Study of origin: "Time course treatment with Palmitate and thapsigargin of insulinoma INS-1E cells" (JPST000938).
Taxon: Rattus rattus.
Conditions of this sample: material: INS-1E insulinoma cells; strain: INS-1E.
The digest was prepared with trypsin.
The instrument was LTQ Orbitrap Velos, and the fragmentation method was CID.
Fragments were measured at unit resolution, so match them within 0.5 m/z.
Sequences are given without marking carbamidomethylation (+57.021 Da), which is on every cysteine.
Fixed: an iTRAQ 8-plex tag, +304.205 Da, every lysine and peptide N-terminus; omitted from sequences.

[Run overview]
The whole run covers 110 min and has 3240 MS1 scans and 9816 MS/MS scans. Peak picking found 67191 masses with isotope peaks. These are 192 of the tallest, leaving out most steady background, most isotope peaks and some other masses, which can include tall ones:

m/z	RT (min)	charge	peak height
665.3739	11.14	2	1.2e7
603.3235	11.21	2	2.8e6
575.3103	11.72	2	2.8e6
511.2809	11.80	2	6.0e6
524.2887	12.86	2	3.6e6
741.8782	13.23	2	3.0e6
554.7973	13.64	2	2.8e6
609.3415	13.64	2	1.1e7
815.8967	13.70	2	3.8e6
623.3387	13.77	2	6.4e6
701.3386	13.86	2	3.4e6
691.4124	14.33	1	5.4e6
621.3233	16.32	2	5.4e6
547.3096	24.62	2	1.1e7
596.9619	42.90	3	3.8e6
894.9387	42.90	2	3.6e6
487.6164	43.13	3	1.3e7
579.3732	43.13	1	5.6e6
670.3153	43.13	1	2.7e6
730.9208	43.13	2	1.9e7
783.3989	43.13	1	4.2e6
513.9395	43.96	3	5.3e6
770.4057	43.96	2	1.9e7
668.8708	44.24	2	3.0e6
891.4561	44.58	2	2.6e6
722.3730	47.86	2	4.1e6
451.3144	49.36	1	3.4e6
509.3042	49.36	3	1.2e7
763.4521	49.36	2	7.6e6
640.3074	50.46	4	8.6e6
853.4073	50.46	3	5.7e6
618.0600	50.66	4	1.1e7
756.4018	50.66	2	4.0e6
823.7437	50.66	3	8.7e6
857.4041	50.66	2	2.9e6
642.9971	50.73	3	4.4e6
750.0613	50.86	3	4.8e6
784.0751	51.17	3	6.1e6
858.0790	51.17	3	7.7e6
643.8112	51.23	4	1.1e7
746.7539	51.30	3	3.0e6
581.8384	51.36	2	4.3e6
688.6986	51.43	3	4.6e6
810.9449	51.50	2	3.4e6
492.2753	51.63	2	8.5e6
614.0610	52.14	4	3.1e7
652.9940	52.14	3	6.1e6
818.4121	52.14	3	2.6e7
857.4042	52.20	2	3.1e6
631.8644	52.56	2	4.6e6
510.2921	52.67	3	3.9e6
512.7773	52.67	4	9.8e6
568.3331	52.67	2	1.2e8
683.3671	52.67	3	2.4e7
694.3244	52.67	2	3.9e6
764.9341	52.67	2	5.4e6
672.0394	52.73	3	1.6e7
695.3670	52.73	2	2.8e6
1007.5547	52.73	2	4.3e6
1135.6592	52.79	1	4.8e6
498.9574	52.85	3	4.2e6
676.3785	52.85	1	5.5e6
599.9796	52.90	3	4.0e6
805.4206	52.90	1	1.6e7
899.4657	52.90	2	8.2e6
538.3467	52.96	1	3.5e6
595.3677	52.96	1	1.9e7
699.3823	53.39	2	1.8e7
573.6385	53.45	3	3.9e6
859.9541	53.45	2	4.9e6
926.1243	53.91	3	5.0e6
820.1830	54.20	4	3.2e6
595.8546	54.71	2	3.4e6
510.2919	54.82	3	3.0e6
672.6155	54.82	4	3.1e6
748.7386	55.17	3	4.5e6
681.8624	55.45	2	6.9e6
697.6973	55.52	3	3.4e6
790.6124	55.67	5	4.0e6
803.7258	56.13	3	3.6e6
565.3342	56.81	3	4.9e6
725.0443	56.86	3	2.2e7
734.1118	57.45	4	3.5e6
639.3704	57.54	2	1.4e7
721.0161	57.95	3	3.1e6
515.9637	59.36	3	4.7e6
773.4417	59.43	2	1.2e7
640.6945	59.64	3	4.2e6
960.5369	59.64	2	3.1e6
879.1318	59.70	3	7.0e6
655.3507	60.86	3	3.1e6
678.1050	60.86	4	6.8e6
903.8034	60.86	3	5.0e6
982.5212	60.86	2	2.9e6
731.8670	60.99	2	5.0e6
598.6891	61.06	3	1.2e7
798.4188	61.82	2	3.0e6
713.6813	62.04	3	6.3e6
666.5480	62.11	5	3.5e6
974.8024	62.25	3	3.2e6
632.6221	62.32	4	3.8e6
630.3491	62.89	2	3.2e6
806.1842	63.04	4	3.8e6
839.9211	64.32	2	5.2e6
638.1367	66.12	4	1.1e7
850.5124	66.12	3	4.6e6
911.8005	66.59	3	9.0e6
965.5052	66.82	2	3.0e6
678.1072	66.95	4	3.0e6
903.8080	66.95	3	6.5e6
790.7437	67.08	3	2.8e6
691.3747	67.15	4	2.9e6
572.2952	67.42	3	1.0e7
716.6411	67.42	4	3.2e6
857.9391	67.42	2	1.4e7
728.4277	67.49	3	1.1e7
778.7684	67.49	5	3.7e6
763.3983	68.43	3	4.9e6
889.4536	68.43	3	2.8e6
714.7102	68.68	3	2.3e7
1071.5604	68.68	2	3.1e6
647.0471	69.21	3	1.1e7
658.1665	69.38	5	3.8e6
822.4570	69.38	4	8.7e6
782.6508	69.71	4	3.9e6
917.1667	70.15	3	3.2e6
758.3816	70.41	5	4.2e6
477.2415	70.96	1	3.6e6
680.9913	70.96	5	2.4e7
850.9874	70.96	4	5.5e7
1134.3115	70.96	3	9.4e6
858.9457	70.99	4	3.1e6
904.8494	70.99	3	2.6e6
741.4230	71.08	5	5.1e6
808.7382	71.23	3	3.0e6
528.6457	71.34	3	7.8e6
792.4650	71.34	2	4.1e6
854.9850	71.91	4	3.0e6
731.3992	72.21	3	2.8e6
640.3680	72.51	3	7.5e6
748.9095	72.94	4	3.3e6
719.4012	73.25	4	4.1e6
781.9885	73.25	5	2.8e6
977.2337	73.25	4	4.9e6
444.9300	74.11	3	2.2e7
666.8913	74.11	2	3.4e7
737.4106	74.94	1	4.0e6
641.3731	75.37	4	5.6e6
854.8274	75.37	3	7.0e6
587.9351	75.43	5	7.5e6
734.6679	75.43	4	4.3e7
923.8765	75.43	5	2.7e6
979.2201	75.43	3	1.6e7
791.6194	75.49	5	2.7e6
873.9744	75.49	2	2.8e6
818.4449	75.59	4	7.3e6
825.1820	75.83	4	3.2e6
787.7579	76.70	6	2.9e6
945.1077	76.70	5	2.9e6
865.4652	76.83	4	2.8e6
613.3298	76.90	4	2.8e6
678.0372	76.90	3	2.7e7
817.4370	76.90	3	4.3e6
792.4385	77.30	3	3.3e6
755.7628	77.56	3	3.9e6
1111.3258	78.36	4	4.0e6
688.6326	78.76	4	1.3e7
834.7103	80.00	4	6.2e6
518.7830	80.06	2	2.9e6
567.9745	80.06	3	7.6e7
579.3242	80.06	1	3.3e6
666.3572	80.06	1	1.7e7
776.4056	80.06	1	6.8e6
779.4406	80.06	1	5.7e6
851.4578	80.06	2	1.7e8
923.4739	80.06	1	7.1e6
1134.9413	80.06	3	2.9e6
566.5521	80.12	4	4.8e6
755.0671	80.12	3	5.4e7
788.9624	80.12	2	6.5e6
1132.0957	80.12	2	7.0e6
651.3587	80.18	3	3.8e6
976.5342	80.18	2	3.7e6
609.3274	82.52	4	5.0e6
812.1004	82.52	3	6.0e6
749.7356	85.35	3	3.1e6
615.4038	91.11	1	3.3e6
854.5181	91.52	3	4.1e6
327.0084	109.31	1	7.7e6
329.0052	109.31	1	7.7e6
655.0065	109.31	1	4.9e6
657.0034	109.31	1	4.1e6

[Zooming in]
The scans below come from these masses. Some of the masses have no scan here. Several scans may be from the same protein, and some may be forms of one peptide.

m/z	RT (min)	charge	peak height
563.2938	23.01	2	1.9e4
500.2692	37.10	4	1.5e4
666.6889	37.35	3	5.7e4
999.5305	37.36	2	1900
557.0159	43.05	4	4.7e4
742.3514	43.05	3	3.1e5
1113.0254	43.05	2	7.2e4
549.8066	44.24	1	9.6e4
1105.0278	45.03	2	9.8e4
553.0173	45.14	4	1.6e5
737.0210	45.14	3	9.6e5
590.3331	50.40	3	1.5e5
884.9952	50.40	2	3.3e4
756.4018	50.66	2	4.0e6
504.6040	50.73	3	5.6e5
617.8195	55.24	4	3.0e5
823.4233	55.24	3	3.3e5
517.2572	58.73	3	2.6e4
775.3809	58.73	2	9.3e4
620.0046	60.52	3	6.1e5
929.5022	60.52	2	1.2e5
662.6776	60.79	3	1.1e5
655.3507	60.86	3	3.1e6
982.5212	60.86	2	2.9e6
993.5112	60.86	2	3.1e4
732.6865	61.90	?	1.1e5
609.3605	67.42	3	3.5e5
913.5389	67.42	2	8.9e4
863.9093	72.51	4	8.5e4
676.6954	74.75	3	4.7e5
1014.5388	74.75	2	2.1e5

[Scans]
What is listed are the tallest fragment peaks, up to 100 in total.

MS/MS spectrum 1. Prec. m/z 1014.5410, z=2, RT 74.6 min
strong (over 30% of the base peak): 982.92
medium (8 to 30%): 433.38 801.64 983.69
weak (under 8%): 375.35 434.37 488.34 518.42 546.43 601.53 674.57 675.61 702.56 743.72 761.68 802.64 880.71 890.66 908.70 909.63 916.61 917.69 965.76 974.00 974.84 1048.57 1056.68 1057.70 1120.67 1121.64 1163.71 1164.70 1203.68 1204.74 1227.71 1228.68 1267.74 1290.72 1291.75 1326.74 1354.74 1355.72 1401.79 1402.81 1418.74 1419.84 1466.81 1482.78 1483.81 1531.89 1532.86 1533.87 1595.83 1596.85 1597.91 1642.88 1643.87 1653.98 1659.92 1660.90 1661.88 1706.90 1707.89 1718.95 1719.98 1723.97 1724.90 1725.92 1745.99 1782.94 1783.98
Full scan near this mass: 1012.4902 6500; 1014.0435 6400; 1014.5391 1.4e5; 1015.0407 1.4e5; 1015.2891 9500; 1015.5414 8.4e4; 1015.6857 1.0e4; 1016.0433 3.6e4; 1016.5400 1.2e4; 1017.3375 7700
Candidate: QLQSFGM(ox)DVTLLEAR, near certain, 99%
Peak labels:
433.38 b_1
434.37 b_1 M+1
488.34 y_4
546.43 b_2
674.57 b_3
675.61 b_3 M+1
702.56 y_6
801.64 y_7
802.64 y_7 M+1
908.70 b_5
909.63 b_5 M+1
916.61 y_8
917.69 y_8 M+1
965.76 b_6
1120.67 y_10
1121.64 y_10 M+1
1227.71 b_8
1228.68 b_8 M+1
1326.74 b_9
1354.74 y_12
1355.72 y_12 M+1
1595.83 y_14
1596.85 y_14 M+1
1653.98 b_12

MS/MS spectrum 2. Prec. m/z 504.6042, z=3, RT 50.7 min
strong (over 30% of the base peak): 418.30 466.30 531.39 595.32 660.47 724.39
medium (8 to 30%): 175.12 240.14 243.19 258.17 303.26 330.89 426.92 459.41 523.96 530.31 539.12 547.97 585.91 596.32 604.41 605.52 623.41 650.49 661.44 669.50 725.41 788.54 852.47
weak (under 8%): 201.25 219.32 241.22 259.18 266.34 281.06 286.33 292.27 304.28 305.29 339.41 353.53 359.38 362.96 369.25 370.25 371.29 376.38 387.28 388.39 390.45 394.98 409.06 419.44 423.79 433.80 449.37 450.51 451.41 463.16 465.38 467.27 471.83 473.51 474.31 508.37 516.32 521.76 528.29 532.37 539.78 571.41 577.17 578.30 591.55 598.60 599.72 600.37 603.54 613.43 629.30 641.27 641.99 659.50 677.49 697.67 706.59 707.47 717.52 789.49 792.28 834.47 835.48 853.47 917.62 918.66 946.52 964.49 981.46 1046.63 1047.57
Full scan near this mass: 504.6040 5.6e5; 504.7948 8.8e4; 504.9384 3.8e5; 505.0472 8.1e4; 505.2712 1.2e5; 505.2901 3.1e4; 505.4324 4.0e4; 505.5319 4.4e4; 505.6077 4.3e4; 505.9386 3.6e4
Candidate: ILEQEEYQR, near certain, 99%
Peak labels:
175.12 y_1
303.26 y_2
330.89 b_3++
418.30 b_1
419.44 b_1 M+1
426.92 y_6++
459.41 b_5++
466.30 y_3
467.27 y_3 M+1
523.96 b_6++
531.39 b_2
532.37 b_2 M+1
547.97 y_8++
595.32 y_4
596.32 y_4 M+1
660.47 b_3
661.44 b_3 M+1
669.50 b_8++
724.39 y_5
725.41 y_5 M+1
788.54 b_4
789.49 b_4 M+1
852.47 y_6
853.47 y_6 M+1
917.62 b_5
918.66 b_5 M+1
981.46 y_7
1046.63 b_6
1047.57 b_6 M+1

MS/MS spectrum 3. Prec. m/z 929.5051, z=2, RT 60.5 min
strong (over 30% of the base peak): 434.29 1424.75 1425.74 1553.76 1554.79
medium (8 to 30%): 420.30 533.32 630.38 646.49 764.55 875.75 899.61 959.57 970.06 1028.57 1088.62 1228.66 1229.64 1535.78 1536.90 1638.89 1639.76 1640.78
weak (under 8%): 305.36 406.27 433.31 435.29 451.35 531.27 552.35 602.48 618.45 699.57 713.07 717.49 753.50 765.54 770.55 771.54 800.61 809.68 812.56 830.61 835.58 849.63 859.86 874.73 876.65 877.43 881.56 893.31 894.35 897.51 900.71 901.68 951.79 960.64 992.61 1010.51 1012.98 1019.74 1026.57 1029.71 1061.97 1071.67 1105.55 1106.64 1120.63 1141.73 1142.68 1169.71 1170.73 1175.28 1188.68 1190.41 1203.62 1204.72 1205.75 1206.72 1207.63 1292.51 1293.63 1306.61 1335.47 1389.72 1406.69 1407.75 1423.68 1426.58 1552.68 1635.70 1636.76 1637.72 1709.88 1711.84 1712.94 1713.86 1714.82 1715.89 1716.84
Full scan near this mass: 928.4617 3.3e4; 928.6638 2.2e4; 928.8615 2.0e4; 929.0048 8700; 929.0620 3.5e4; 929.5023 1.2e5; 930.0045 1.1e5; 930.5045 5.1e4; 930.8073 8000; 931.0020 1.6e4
Candidate: EPVSLEEW(diox)TK, very likely, 90%
Peak labels:
406.27 a_1
433.31 y_1-H2O
434.29 b_1
435.29 b_1 M+1
451.35 y_1
531.27 b_2
552.35 y_2
602.48 a_3
630.38 b_3
699.57 b_4-H2O
717.49 b_4
753.50 y_3-NH3
770.55 y_3
771.54 y_3 M+1
812.56 b_5-H2O
830.61 b_5
881.56 y_4-H2O
899.61 y_4
900.71 y_4 M+1
959.57 b_6
960.64 b_6 M+1
1010.51 y_5-H2O
1028.57 y_5
1029.71 y_5 M+1
1088.62 b_7
1141.73 y_6
1142.68 y_6 M+1
1228.66 y_7
1229.64 y_7 M+1
1306.61 b_8
1389.72 b_9-H2O
1406.69 y_9-H2O
1424.75 y_9
1425.74 y_9 M+1

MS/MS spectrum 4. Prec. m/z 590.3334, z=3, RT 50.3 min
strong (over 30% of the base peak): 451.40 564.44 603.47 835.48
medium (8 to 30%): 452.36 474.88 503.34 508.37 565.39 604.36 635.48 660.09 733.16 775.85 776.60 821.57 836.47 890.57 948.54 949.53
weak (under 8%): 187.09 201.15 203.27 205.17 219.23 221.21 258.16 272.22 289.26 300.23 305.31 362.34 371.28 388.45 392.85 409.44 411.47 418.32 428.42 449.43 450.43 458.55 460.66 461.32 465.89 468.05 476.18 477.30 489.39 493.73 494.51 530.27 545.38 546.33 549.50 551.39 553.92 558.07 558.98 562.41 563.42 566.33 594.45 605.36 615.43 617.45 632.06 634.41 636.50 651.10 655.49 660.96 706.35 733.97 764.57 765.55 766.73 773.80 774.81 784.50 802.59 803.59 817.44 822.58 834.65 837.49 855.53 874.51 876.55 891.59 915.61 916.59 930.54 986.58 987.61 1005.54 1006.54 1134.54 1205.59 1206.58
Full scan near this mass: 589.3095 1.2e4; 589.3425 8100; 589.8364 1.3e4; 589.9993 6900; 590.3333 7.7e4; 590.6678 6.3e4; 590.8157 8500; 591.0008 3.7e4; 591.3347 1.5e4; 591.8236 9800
Candidate: GNETEIGEALK, near certain, 99%
Peak labels:
418.32 b_5++
451.40 y_1
452.36 y_1 M+1
474.88 b_6++
503.34 b_7++
564.44 y_2
565.39 y_2 M+1
603.47 b_9++
635.48 y_3
636.50 y_3 M+1
660.09 b_10++
706.35 b_4
764.57 y_4
765.55 y_4 M+1
821.57 y_5
822.58 y_5 M+1
835.48 b_5
836.47 b_5 M+1
930.54 b_6-H2O
948.54 b_6
949.53 b_6 M+1
1005.54 b_7
1006.54 b_7 M+1
1134.54 b_8
1205.59 b_9
1206.58 b_9 M+1

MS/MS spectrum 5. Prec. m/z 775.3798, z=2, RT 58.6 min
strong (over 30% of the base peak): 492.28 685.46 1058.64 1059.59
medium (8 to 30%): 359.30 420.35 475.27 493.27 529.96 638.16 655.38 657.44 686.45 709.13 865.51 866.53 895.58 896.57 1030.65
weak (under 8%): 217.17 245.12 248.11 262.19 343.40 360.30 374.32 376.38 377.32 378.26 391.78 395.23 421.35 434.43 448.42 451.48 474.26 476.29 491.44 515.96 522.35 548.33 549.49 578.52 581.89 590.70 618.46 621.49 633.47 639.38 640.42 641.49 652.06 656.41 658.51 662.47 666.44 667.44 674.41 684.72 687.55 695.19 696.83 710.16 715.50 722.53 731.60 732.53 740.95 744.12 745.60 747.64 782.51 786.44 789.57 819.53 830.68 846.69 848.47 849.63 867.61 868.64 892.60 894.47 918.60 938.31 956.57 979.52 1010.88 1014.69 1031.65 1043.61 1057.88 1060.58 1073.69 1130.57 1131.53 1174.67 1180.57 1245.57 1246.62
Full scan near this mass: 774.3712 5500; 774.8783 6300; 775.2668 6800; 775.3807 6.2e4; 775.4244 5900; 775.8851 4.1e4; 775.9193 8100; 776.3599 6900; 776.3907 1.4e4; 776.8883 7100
Candidate: DAGHPLYPFND, near certain, 99%
Peak labels:
248.11 y_2
395.23 y_3
420.35 b_1
421.35 b_1 M+1
474.26 y_4-H2O
475.27 y_4-NH3
476.29 y_4-NH3 M+1
491.44 b_2
492.28 y_4
493.27 y_4 M+1
529.96 b_7++
548.33 b_3
549.49 b_3 M+1
655.38 y_5
656.41 y_5 M+1
657.44 a_4
685.46 b_4
686.45 b_4 M+1
709.13 b_10++
782.51 b_5
848.47 y_7-NH3
849.63 y_7-NH3 M+1
865.51 y_7
866.53 y_7 M+1
895.58 b_6
896.57 b_6 M+1
1030.65 a_7
1058.64 b_7
1059.59 y_9
1060.58 y_9 M+1
1130.57 y_10
1131.53 y_10 M+1

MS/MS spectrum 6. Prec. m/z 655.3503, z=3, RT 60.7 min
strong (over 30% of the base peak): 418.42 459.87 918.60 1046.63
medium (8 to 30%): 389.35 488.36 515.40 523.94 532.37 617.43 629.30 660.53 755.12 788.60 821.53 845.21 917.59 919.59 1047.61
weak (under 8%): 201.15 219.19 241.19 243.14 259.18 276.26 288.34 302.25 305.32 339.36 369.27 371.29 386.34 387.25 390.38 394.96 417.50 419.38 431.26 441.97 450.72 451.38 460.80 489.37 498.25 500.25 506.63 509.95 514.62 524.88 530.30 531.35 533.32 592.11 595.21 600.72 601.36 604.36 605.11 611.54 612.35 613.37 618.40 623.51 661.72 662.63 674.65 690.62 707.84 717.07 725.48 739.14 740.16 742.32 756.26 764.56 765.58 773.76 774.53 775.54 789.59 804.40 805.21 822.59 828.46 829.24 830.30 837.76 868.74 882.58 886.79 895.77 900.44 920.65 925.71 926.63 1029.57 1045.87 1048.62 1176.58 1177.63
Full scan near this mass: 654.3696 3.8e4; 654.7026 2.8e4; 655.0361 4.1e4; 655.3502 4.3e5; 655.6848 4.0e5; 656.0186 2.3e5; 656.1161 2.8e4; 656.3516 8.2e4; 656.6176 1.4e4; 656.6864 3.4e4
Candidate: INQQEEPGFEVITR, near certain, 99%
Peak labels:
259.18 y_2-NH3
276.26 y_2
371.29 y_3-H2O
389.35 y_3
418.42 b_1
419.38 b_1 M+1
459.87 y_8++
488.36 y_4
489.37 y_4 M+1
515.40 b_2-NH3 or y_9-H2O++
523.94 b_6++
532.37 b_2
533.32 b_2 M+1
617.43 y_5
618.40 y_5 M+1
660.53 b_3
661.72 b_3 M+1
717.07 y_12++
764.56 y_6
765.58 y_6 M+1
788.60 b_4 or b_11++
821.53 y_7
822.59 y_7 M+1
845.21 b_12++
917.59 b_5
918.60 y_8
919.59 y_8 M+1
1046.63 b_6
1176.58 y_10
1177.63 y_10 M+1

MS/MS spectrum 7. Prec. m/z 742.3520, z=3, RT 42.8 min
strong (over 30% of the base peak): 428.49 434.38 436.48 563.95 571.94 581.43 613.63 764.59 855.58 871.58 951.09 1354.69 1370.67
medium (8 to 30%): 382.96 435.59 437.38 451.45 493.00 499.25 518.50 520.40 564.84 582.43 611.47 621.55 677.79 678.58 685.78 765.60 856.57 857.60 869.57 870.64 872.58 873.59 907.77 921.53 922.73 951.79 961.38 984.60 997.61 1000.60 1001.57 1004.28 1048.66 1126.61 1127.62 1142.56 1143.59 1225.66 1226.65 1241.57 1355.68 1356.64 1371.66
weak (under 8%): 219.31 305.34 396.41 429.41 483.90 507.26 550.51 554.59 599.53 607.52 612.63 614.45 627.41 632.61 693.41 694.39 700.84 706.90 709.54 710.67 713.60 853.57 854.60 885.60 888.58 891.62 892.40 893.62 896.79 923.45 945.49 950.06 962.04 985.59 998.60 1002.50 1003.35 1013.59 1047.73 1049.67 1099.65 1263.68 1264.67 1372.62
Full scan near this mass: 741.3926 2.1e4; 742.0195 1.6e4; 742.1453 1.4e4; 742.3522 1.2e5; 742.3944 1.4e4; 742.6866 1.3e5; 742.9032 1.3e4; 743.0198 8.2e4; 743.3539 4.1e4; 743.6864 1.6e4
Candidate: EFCQQEVEPM(diox)CK, very likely, 90%
Peak labels:
434.38 b_1
436.48 y_4++
451.45 y_1
550.51 y_6++
563.95 b_6++
581.43 b_2
582.43 b_2 M+1
611.47 y_2
612.63 y_2 M+1
613.63 b_7++
677.79 b_8++
853.57 y_4-H2O
869.57 b_4
871.58 y_4
872.58 y_4 M+1
997.61 b_5
998.60 b_5 M+1
1000.60 y_5
1001.57 y_5 M+1
1099.65 y_6
1126.61 b_6
1127.62 b_6 M+1
1225.66 b_7
1226.65 b_7 M+1
1354.69 b_8
1355.68 b_8 M+1

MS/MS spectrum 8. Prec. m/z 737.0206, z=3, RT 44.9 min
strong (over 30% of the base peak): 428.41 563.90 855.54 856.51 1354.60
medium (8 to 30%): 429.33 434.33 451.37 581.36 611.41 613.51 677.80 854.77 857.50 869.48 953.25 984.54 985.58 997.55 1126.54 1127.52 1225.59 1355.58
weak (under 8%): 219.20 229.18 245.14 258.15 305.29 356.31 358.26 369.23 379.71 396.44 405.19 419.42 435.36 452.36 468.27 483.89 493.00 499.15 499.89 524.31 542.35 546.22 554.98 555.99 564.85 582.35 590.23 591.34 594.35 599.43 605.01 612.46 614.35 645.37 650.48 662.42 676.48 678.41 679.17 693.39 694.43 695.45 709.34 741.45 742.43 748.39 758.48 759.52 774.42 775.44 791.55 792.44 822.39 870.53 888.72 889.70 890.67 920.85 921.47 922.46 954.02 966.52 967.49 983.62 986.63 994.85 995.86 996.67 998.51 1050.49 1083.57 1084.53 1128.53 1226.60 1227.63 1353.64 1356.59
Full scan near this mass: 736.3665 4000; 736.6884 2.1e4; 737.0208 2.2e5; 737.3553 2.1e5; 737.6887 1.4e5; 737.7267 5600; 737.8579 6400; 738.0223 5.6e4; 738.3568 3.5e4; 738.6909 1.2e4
Relative to scan 7, the neutral mass is about 15.99 Da lighter. The peaks in common include scan 7's b_6, b_6++, b_7, b_7++, b_8, b_8++, y_1 and y_2. Shifted by that mass, divided by the ion's charge: scan 7's y_4 to 855.54, y_4++ to 428.41, y_5 to 984.54, y_6 to 1083.57, y_6++ to 542.35.
Candidate: EFCQQEVEPM(ox)CK, near certain, 99%
Peak labels:
379.71 y_3++
428.41 y_4++
434.33 b_1
435.36 b_1 M+1
451.37 y_1
452.36 y_1 M+1
542.35 y_6++
563.90 b_6++
581.36 b_2
582.35 b_2 M+1
611.41 y_2
612.46 y_2 M+1
613.51 b_7++
677.80 b_8++
758.48 y_3
759.52 y_3 M+1
855.54 y_4
856.51 y_4 M+1
869.48 b_4
870.53 b_4 M+1
966.52 y_5-H2O
984.54 y_5
985.58 y_5 M+1
997.55 b_5
998.51 b_5 M+1
1083.57 y_6
1084.53 y_6 M+1
1126.54 b_6
1127.52 b_6 M+1
1225.59 b_7
1226.60 b_7 M+1
1354.60 b_8
1355.58 b_8 M+1

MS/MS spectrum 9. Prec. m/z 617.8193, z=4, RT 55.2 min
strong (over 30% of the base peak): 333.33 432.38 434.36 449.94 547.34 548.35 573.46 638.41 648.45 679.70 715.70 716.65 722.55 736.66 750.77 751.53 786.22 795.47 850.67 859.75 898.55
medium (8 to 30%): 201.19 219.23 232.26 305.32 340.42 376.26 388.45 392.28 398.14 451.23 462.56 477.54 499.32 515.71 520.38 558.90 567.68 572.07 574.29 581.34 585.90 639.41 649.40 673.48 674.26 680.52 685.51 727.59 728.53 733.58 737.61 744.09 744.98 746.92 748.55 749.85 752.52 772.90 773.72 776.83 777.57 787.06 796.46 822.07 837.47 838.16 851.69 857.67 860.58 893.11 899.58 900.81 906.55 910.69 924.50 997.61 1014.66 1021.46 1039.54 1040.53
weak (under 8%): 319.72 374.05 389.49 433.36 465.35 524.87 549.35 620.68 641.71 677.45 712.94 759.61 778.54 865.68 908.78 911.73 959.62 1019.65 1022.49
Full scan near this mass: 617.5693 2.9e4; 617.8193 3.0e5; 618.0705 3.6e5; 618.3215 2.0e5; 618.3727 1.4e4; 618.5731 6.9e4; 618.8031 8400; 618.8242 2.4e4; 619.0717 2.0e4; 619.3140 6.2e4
Candidate: EFGIM(ox)VKDEM(ox)TDVTGR, near certain, 99%
Peak labels:
232.26 y_2
319.72 b_3++
333.33 y_3
432.38 y_4
433.36 y_4 M+1
434.36 b_1
520.38 y_9++
547.34 y_5
573.46 y_12+++
581.34 b_2
638.41 b_3
639.41 b_3 M+1
648.45 y_6
649.40 y_6 M+1
715.70 b_7++
736.66 y_10++
751.53 b_4
752.52 b_4 M+1
786.22 y_11++
795.47 y_7
796.46 y_7 M+1
837.47 b_9++
859.75 y_12++
898.55 b_5
899.58 b_5 M+1
924.50 y_8
997.61 b_6
1039.54 y_9
1040.53 y_9 M+1

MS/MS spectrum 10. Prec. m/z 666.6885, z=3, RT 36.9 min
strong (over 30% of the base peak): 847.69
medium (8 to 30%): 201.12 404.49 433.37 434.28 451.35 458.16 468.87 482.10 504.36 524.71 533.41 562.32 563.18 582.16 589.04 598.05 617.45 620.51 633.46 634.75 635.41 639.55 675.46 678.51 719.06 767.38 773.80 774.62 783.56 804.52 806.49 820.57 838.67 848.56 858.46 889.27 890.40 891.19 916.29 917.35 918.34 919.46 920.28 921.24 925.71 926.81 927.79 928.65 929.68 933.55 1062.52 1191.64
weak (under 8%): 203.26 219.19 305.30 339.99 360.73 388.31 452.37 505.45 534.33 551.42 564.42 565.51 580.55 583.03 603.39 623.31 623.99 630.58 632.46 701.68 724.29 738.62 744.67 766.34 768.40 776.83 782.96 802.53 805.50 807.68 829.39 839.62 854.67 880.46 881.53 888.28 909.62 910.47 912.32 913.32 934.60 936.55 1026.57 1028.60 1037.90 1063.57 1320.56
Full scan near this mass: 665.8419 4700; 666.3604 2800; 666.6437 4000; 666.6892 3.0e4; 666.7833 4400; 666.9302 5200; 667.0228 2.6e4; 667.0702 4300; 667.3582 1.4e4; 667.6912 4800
Candidate: EQLEEEEEAKR, near certain, 99%
Peak labels:
404.49 y_4++
434.28 b_1
468.87 y_5++
533.41 y_6++
562.32 b_2
563.18 b_2 M+1
598.05 y_7++
675.46 b_3
678.51 y_3
719.06 y_9++
782.96 y_10++
804.52 b_4
805.50 b_4 M+1
933.55 b_5
934.60 b_5 M+1
936.55 y_5
1062.52 b_6
1063.57 b_6 M+1
1191.64 b_7
1320.56 b_8

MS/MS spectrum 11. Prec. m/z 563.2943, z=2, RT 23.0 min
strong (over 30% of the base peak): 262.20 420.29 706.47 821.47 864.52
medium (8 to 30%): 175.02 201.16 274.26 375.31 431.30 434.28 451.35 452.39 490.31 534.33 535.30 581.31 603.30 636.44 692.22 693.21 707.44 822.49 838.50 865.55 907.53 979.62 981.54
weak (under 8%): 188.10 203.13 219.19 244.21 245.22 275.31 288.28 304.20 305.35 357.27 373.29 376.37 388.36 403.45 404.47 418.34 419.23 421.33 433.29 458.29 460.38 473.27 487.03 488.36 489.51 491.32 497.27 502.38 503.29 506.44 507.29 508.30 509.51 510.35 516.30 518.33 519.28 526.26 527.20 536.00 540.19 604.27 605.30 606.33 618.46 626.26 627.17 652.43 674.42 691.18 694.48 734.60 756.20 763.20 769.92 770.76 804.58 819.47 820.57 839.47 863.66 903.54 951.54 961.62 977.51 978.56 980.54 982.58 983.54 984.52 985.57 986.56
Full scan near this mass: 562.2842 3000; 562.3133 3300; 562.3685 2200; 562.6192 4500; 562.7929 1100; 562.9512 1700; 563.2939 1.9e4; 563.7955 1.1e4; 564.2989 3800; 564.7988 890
Candidate: DSEAMLR, likely, 80% or none of these, long shot, 20%
Peak labels:
288.28 y_2
419.23 y_3
420.29 b_1
421.33 b_1 M+1
490.31 y_4
491.32 y_4 M+1
507.29 b_2
618.46 b_3-H2O
636.44 b_3
706.47 y_6
707.44 b_4
838.50 b_5
839.47 b_5 M+1
951.54 b_6

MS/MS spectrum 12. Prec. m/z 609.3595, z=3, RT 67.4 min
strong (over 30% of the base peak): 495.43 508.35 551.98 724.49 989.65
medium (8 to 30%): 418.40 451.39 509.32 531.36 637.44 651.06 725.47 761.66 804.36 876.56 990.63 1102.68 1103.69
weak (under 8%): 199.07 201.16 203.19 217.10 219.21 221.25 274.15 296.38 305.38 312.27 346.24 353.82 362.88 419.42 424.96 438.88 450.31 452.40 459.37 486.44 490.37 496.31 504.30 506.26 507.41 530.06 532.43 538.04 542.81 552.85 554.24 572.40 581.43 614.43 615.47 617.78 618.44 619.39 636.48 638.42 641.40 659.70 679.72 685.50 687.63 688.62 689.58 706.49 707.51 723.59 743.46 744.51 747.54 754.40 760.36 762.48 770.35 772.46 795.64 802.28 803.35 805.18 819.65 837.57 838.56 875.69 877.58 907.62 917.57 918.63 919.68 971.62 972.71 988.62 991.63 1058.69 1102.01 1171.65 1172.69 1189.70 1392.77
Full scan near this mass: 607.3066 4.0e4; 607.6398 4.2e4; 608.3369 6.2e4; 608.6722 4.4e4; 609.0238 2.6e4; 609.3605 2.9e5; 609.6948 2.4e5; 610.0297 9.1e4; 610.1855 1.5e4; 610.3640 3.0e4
Candidate: ILSEELISEGK, near certain, 99%
Peak labels:
362.88 y_4++
418.40 b_1
438.88 b_5++
451.39 y_1
452.40 y_1 M+1
486.44 b_6-H2O++
495.43 b_6++
508.35 y_2
509.32 y_2 M+1
531.36 b_2 or y_7-H2O++
551.98 b_7++
619.39 y_3-H2O
637.44 y_3
638.42 y_3 M+1
651.06 b_9-H2O++
688.62 b_10++
706.49 y_4-H2O
707.51 y_4-H2O M+1
724.49 y_4
725.47 y_4 M+1
747.54 b_4
837.57 y_5
838.56 y_5 M+1
876.56 b_5
877.58 b_5 M+1
989.65 b_6
990.63 b_6 M+1
1102.68 b_7
1103.69 b_7 M+1

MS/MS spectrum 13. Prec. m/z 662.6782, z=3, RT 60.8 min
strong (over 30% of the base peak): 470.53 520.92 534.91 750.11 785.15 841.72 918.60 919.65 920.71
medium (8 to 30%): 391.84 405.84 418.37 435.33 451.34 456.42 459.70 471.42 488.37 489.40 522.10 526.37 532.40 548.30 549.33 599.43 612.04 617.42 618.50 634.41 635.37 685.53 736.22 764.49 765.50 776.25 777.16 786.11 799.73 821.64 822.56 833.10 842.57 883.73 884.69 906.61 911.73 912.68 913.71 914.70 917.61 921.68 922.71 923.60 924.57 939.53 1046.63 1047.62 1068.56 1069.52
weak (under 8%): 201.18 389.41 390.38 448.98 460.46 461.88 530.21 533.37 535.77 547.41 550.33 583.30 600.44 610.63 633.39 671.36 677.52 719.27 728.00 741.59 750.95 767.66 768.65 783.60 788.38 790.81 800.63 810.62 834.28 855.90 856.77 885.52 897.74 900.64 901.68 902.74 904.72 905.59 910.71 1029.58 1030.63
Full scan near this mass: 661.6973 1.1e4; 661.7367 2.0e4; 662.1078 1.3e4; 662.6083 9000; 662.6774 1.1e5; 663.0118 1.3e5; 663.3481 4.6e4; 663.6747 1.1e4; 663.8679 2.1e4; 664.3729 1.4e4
Relative to scan 6, the neutral mass is about 21.98 Da heavier. The peaks in common include that scan's b_2, b_5, y_3, y_4, y_5, y_6, y_7 and y_8. Moved by the same mass, divided by the ion's charge: that scan's b_6 to 1068.56, y_12++ to 728.00.
Candidate: INQQEEPGFEVITR with a sodium ion in place of a proton (+21.982 Da); the site is not settled, very likely, 90%
Peak labels:
389.41 y_3
390.38 a_1
418.37 b_1
488.37 y_4
489.40 y_4 M+1
532.40 b_2
534.91 b_6++ or y_9++
583.30 b_7++
599.43 y_5-H2O
612.04 b_8++
617.42 y_5
618.50 y_5 M+1
685.53 b_9++
728.00 y_12++
750.11 b_10++
764.49 y_6
765.50 y_6 M+1
785.15 y_13++
799.73 b_11++
821.64 y_7
822.56 y_7 M+1
906.61 b_13++
917.61 b_5
918.60 y_8
919.65 y_8 M+1
1068.56 b_6

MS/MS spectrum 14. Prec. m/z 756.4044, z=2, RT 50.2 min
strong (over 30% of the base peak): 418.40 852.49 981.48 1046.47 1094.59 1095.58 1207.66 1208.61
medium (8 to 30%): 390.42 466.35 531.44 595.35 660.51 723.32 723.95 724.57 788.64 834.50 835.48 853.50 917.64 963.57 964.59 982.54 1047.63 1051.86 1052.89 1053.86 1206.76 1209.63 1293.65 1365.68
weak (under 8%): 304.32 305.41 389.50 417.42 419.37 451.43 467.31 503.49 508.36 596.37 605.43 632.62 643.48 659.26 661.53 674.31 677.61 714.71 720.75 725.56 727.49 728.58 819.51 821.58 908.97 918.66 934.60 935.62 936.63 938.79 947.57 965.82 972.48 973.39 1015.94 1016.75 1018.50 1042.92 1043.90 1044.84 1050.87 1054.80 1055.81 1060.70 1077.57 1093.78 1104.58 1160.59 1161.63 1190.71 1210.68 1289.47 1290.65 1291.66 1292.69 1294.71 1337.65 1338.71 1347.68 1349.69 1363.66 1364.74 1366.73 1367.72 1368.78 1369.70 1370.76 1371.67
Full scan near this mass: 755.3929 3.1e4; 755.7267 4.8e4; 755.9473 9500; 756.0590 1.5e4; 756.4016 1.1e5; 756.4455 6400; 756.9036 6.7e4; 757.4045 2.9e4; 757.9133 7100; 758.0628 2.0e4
Same neutral mass as scan 2, in a different charge state. Shared peaks include scan 2's b_4, b_5, b_6, y_3, y_4, y_5, y_6 and y_7.
Candidate: ILEQEEYQR, near certain, 99%
Peak labels:
390.42 a_1
418.40 b_1
419.37 b_1 M+1
466.35 y_3
467.31 y_3 M+1
503.49 a_2
531.44 b_2
595.35 y_4
596.37 y_4 M+1
660.51 b_3
661.53 b_3 M+1
724.57 y_5
725.56 y_5 M+1
788.64 b_4
834.50 y_6-H2O
852.49 y_6
853.50 y_6 M+1
917.64 b_5
918.66 b_5 M+1
963.57 y_7-H2O
981.48 y_7
982.54 y_7 M+1
1046.47 b_6
1047.63 b_6 M+1
1077.57 y_8-NH3
1094.59 y_8
1095.58 y_8 M+1

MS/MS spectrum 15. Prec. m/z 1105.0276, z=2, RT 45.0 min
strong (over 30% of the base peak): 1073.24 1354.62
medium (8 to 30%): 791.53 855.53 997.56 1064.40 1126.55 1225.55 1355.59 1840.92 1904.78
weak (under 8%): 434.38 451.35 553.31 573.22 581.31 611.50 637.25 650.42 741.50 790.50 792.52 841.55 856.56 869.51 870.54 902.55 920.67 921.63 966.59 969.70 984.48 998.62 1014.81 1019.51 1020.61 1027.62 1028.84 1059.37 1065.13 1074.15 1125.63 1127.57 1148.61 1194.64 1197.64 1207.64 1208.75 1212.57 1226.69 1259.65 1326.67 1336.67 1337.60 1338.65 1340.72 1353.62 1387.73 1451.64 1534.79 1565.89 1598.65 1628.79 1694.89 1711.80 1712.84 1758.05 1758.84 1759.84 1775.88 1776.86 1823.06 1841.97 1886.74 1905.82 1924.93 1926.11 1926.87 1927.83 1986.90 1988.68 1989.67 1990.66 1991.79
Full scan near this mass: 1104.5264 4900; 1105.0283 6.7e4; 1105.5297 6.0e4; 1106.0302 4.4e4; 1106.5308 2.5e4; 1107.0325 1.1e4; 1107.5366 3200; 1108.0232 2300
Same neutral mass as scan 8, at another charge and at about the same time. The peaks in common include scan 8's b_5, b_6, b_7, b_8, y_1, y_2, y_4 and y_5.
Candidate: EFCQQEVEPM(ox)CK, near certain, 99%
Peak labels:
451.35 y_1
581.31 b_2
611.50 y_2
855.53 y_4
856.56 y_4 M+1
869.51 b_4
870.54 b_4 M+1
966.59 y_5-H2O
984.48 y_5
997.56 b_5
998.62 b_5 M+1
1126.55 b_6
1127.57 b_6 M+1
1197.64 a_7
1207.64 b_7-H2O
1208.75 b_7-H2O M+1
1212.57 y_7
1225.55 b_7
1226.69 b_7 M+1
1336.67 b_8-H2O
1354.62 b_8
1355.59 b_8 M+1
1775.88 y_11
1776.86 y_11 M+1

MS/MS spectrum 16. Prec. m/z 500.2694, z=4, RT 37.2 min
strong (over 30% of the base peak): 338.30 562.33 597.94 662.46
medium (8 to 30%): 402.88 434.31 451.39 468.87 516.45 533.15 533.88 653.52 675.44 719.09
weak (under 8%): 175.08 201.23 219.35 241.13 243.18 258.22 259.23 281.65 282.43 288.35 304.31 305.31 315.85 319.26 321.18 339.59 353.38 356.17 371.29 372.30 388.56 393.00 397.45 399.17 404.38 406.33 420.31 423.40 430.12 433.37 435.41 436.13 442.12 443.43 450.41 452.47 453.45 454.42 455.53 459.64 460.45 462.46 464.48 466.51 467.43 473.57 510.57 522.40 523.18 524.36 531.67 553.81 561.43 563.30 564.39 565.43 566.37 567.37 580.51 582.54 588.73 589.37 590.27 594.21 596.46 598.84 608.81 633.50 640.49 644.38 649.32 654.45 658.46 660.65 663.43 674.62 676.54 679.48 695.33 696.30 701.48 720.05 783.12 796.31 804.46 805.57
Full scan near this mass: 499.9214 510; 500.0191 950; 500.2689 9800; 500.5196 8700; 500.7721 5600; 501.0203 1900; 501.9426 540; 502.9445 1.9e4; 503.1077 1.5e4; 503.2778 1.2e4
The same neutral mass as scan 10, in a different charge state and at about the same time. Shared peaks include that scan's b_1, b_2, b_3, b_4, y_5++, y_6++, y_7++ and y_9++.
Candidate: EQLEEEEEAKR, near certain, 99%
Peak labels:
175.08 y_1
338.30 b_3++
402.88 b_4++
434.31 b_1
435.41 b_1 M+1
468.87 y_5++
516.45 y_10-H2O+++
533.15 y_6++
562.33 b_2
563.30 b_2 M+1
597.94 y_7++
653.52 y_8-H2O++
662.46 y_8++
675.44 b_3
676.54 b_3 M+1
719.09 y_9++
804.46 b_4
805.57 b_4 M+1

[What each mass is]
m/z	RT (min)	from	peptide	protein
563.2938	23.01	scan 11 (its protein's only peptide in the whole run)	DSEAMLR (uncertain)	Spg11, if the peptide is right (rests on one peptide)
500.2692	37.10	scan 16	EQLEEEEEAKR	a variant or close relative of Myh9
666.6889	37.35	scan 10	EQLEEEEEAKR	a variant or close relative of Myh9
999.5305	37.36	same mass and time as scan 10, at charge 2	EQLEEEEEAKR	a variant or close relative of Myh9
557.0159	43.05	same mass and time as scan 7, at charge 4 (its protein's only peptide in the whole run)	EFCQQEVEPM(diox)CK	Otub1 (rests on one peptide)
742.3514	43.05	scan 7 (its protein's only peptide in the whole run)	EFCQQEVEPM(diox)CK	Otub1 (rests on one peptide)
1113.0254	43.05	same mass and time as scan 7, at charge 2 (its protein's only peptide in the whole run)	EFCQQEVEPM(diox)CK	Otub1 (rests on one peptide)
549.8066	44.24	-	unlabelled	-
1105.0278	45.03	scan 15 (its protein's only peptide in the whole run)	EFCQQEVEPM(ox)CK	Otub1 (rests on one peptide)
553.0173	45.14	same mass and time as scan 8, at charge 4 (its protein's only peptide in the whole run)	EFCQQEVEPM(ox)CK	Otub1 (rests on one peptide)
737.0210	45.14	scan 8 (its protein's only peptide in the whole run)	EFCQQEVEPM(ox)CK	Otub1 (rests on one peptide)
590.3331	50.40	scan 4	GNETEIGEALK	Akr1a1
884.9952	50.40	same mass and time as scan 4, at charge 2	GNETEIGEALK	Akr1a1
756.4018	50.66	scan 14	ILEQEEYQR	Myh9 (or a close relative)
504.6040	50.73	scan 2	ILEQEEYQR	Myh9 (or a close relative)
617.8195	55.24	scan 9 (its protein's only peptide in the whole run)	EFGIM(ox)VKDEM(ox)TDVTGR	Ago2 (rests on one peptide)
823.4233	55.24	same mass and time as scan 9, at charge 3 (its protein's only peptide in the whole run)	EFGIM(ox)VKDEM(ox)TDVTGR	Ago2 (rests on one peptide)
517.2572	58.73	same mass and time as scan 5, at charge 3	DAGHPLYPFND	Akr1a1
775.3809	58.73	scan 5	DAGHPLYPFND	Akr1a1
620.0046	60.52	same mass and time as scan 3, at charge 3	EPVSLEEW(diox)TK	Tbc1d15
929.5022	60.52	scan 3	EPVSLEEW(diox)TK	Tbc1d15
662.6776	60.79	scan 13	INQQEEPGFEVITR with a sodium ion in place of a proton (+21.982 Da) (unlocalised)	Tbc1d15
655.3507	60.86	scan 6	INQQEEPGFEVITR	Tbc1d15
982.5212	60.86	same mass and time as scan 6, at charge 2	INQQEEPGFEVITR	Tbc1d15
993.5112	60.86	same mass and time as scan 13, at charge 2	INQQEEPGFEVITR and a sodium ion in place of a proton (+21.982 Da), position not fixed by the fragments	Tbc1d15
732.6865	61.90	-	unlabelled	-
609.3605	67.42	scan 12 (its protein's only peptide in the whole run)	ILSEELISEGK	Nudt5 (rests on one peptide)
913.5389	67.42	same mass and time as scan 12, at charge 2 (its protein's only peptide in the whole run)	ILSEELISEGK	Nudt5 (rests on one peptide)
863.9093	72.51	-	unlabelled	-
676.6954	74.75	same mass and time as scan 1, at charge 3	QLQSFGM(ox)DVTLLEAR	Kdm1a
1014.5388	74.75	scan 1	QLQSFGM(ox)DVTLLEAR	Kdm1a

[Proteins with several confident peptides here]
- Scans 2, 10, 14 and 16: 2 peptides of Myosin-9 (Myh9, Q62812, Rattus norvegicus) or of its close relatives.
- Scans 3, 6 and 13: 2 peptides of TBC1 domain family, member 15 (Tbc1d15, F7EZ89, Rattus norvegicus). These scans cover residues 289-302 and 315-324 of its 688 residues.
- Scans 4 and 5: 2 peptides of Aldo-keto reductase family 1 member A1 (Akr1a1, P51635, Rattus norvegicus). These scans cover residues 51-61 and 313-323 of its 325 residues.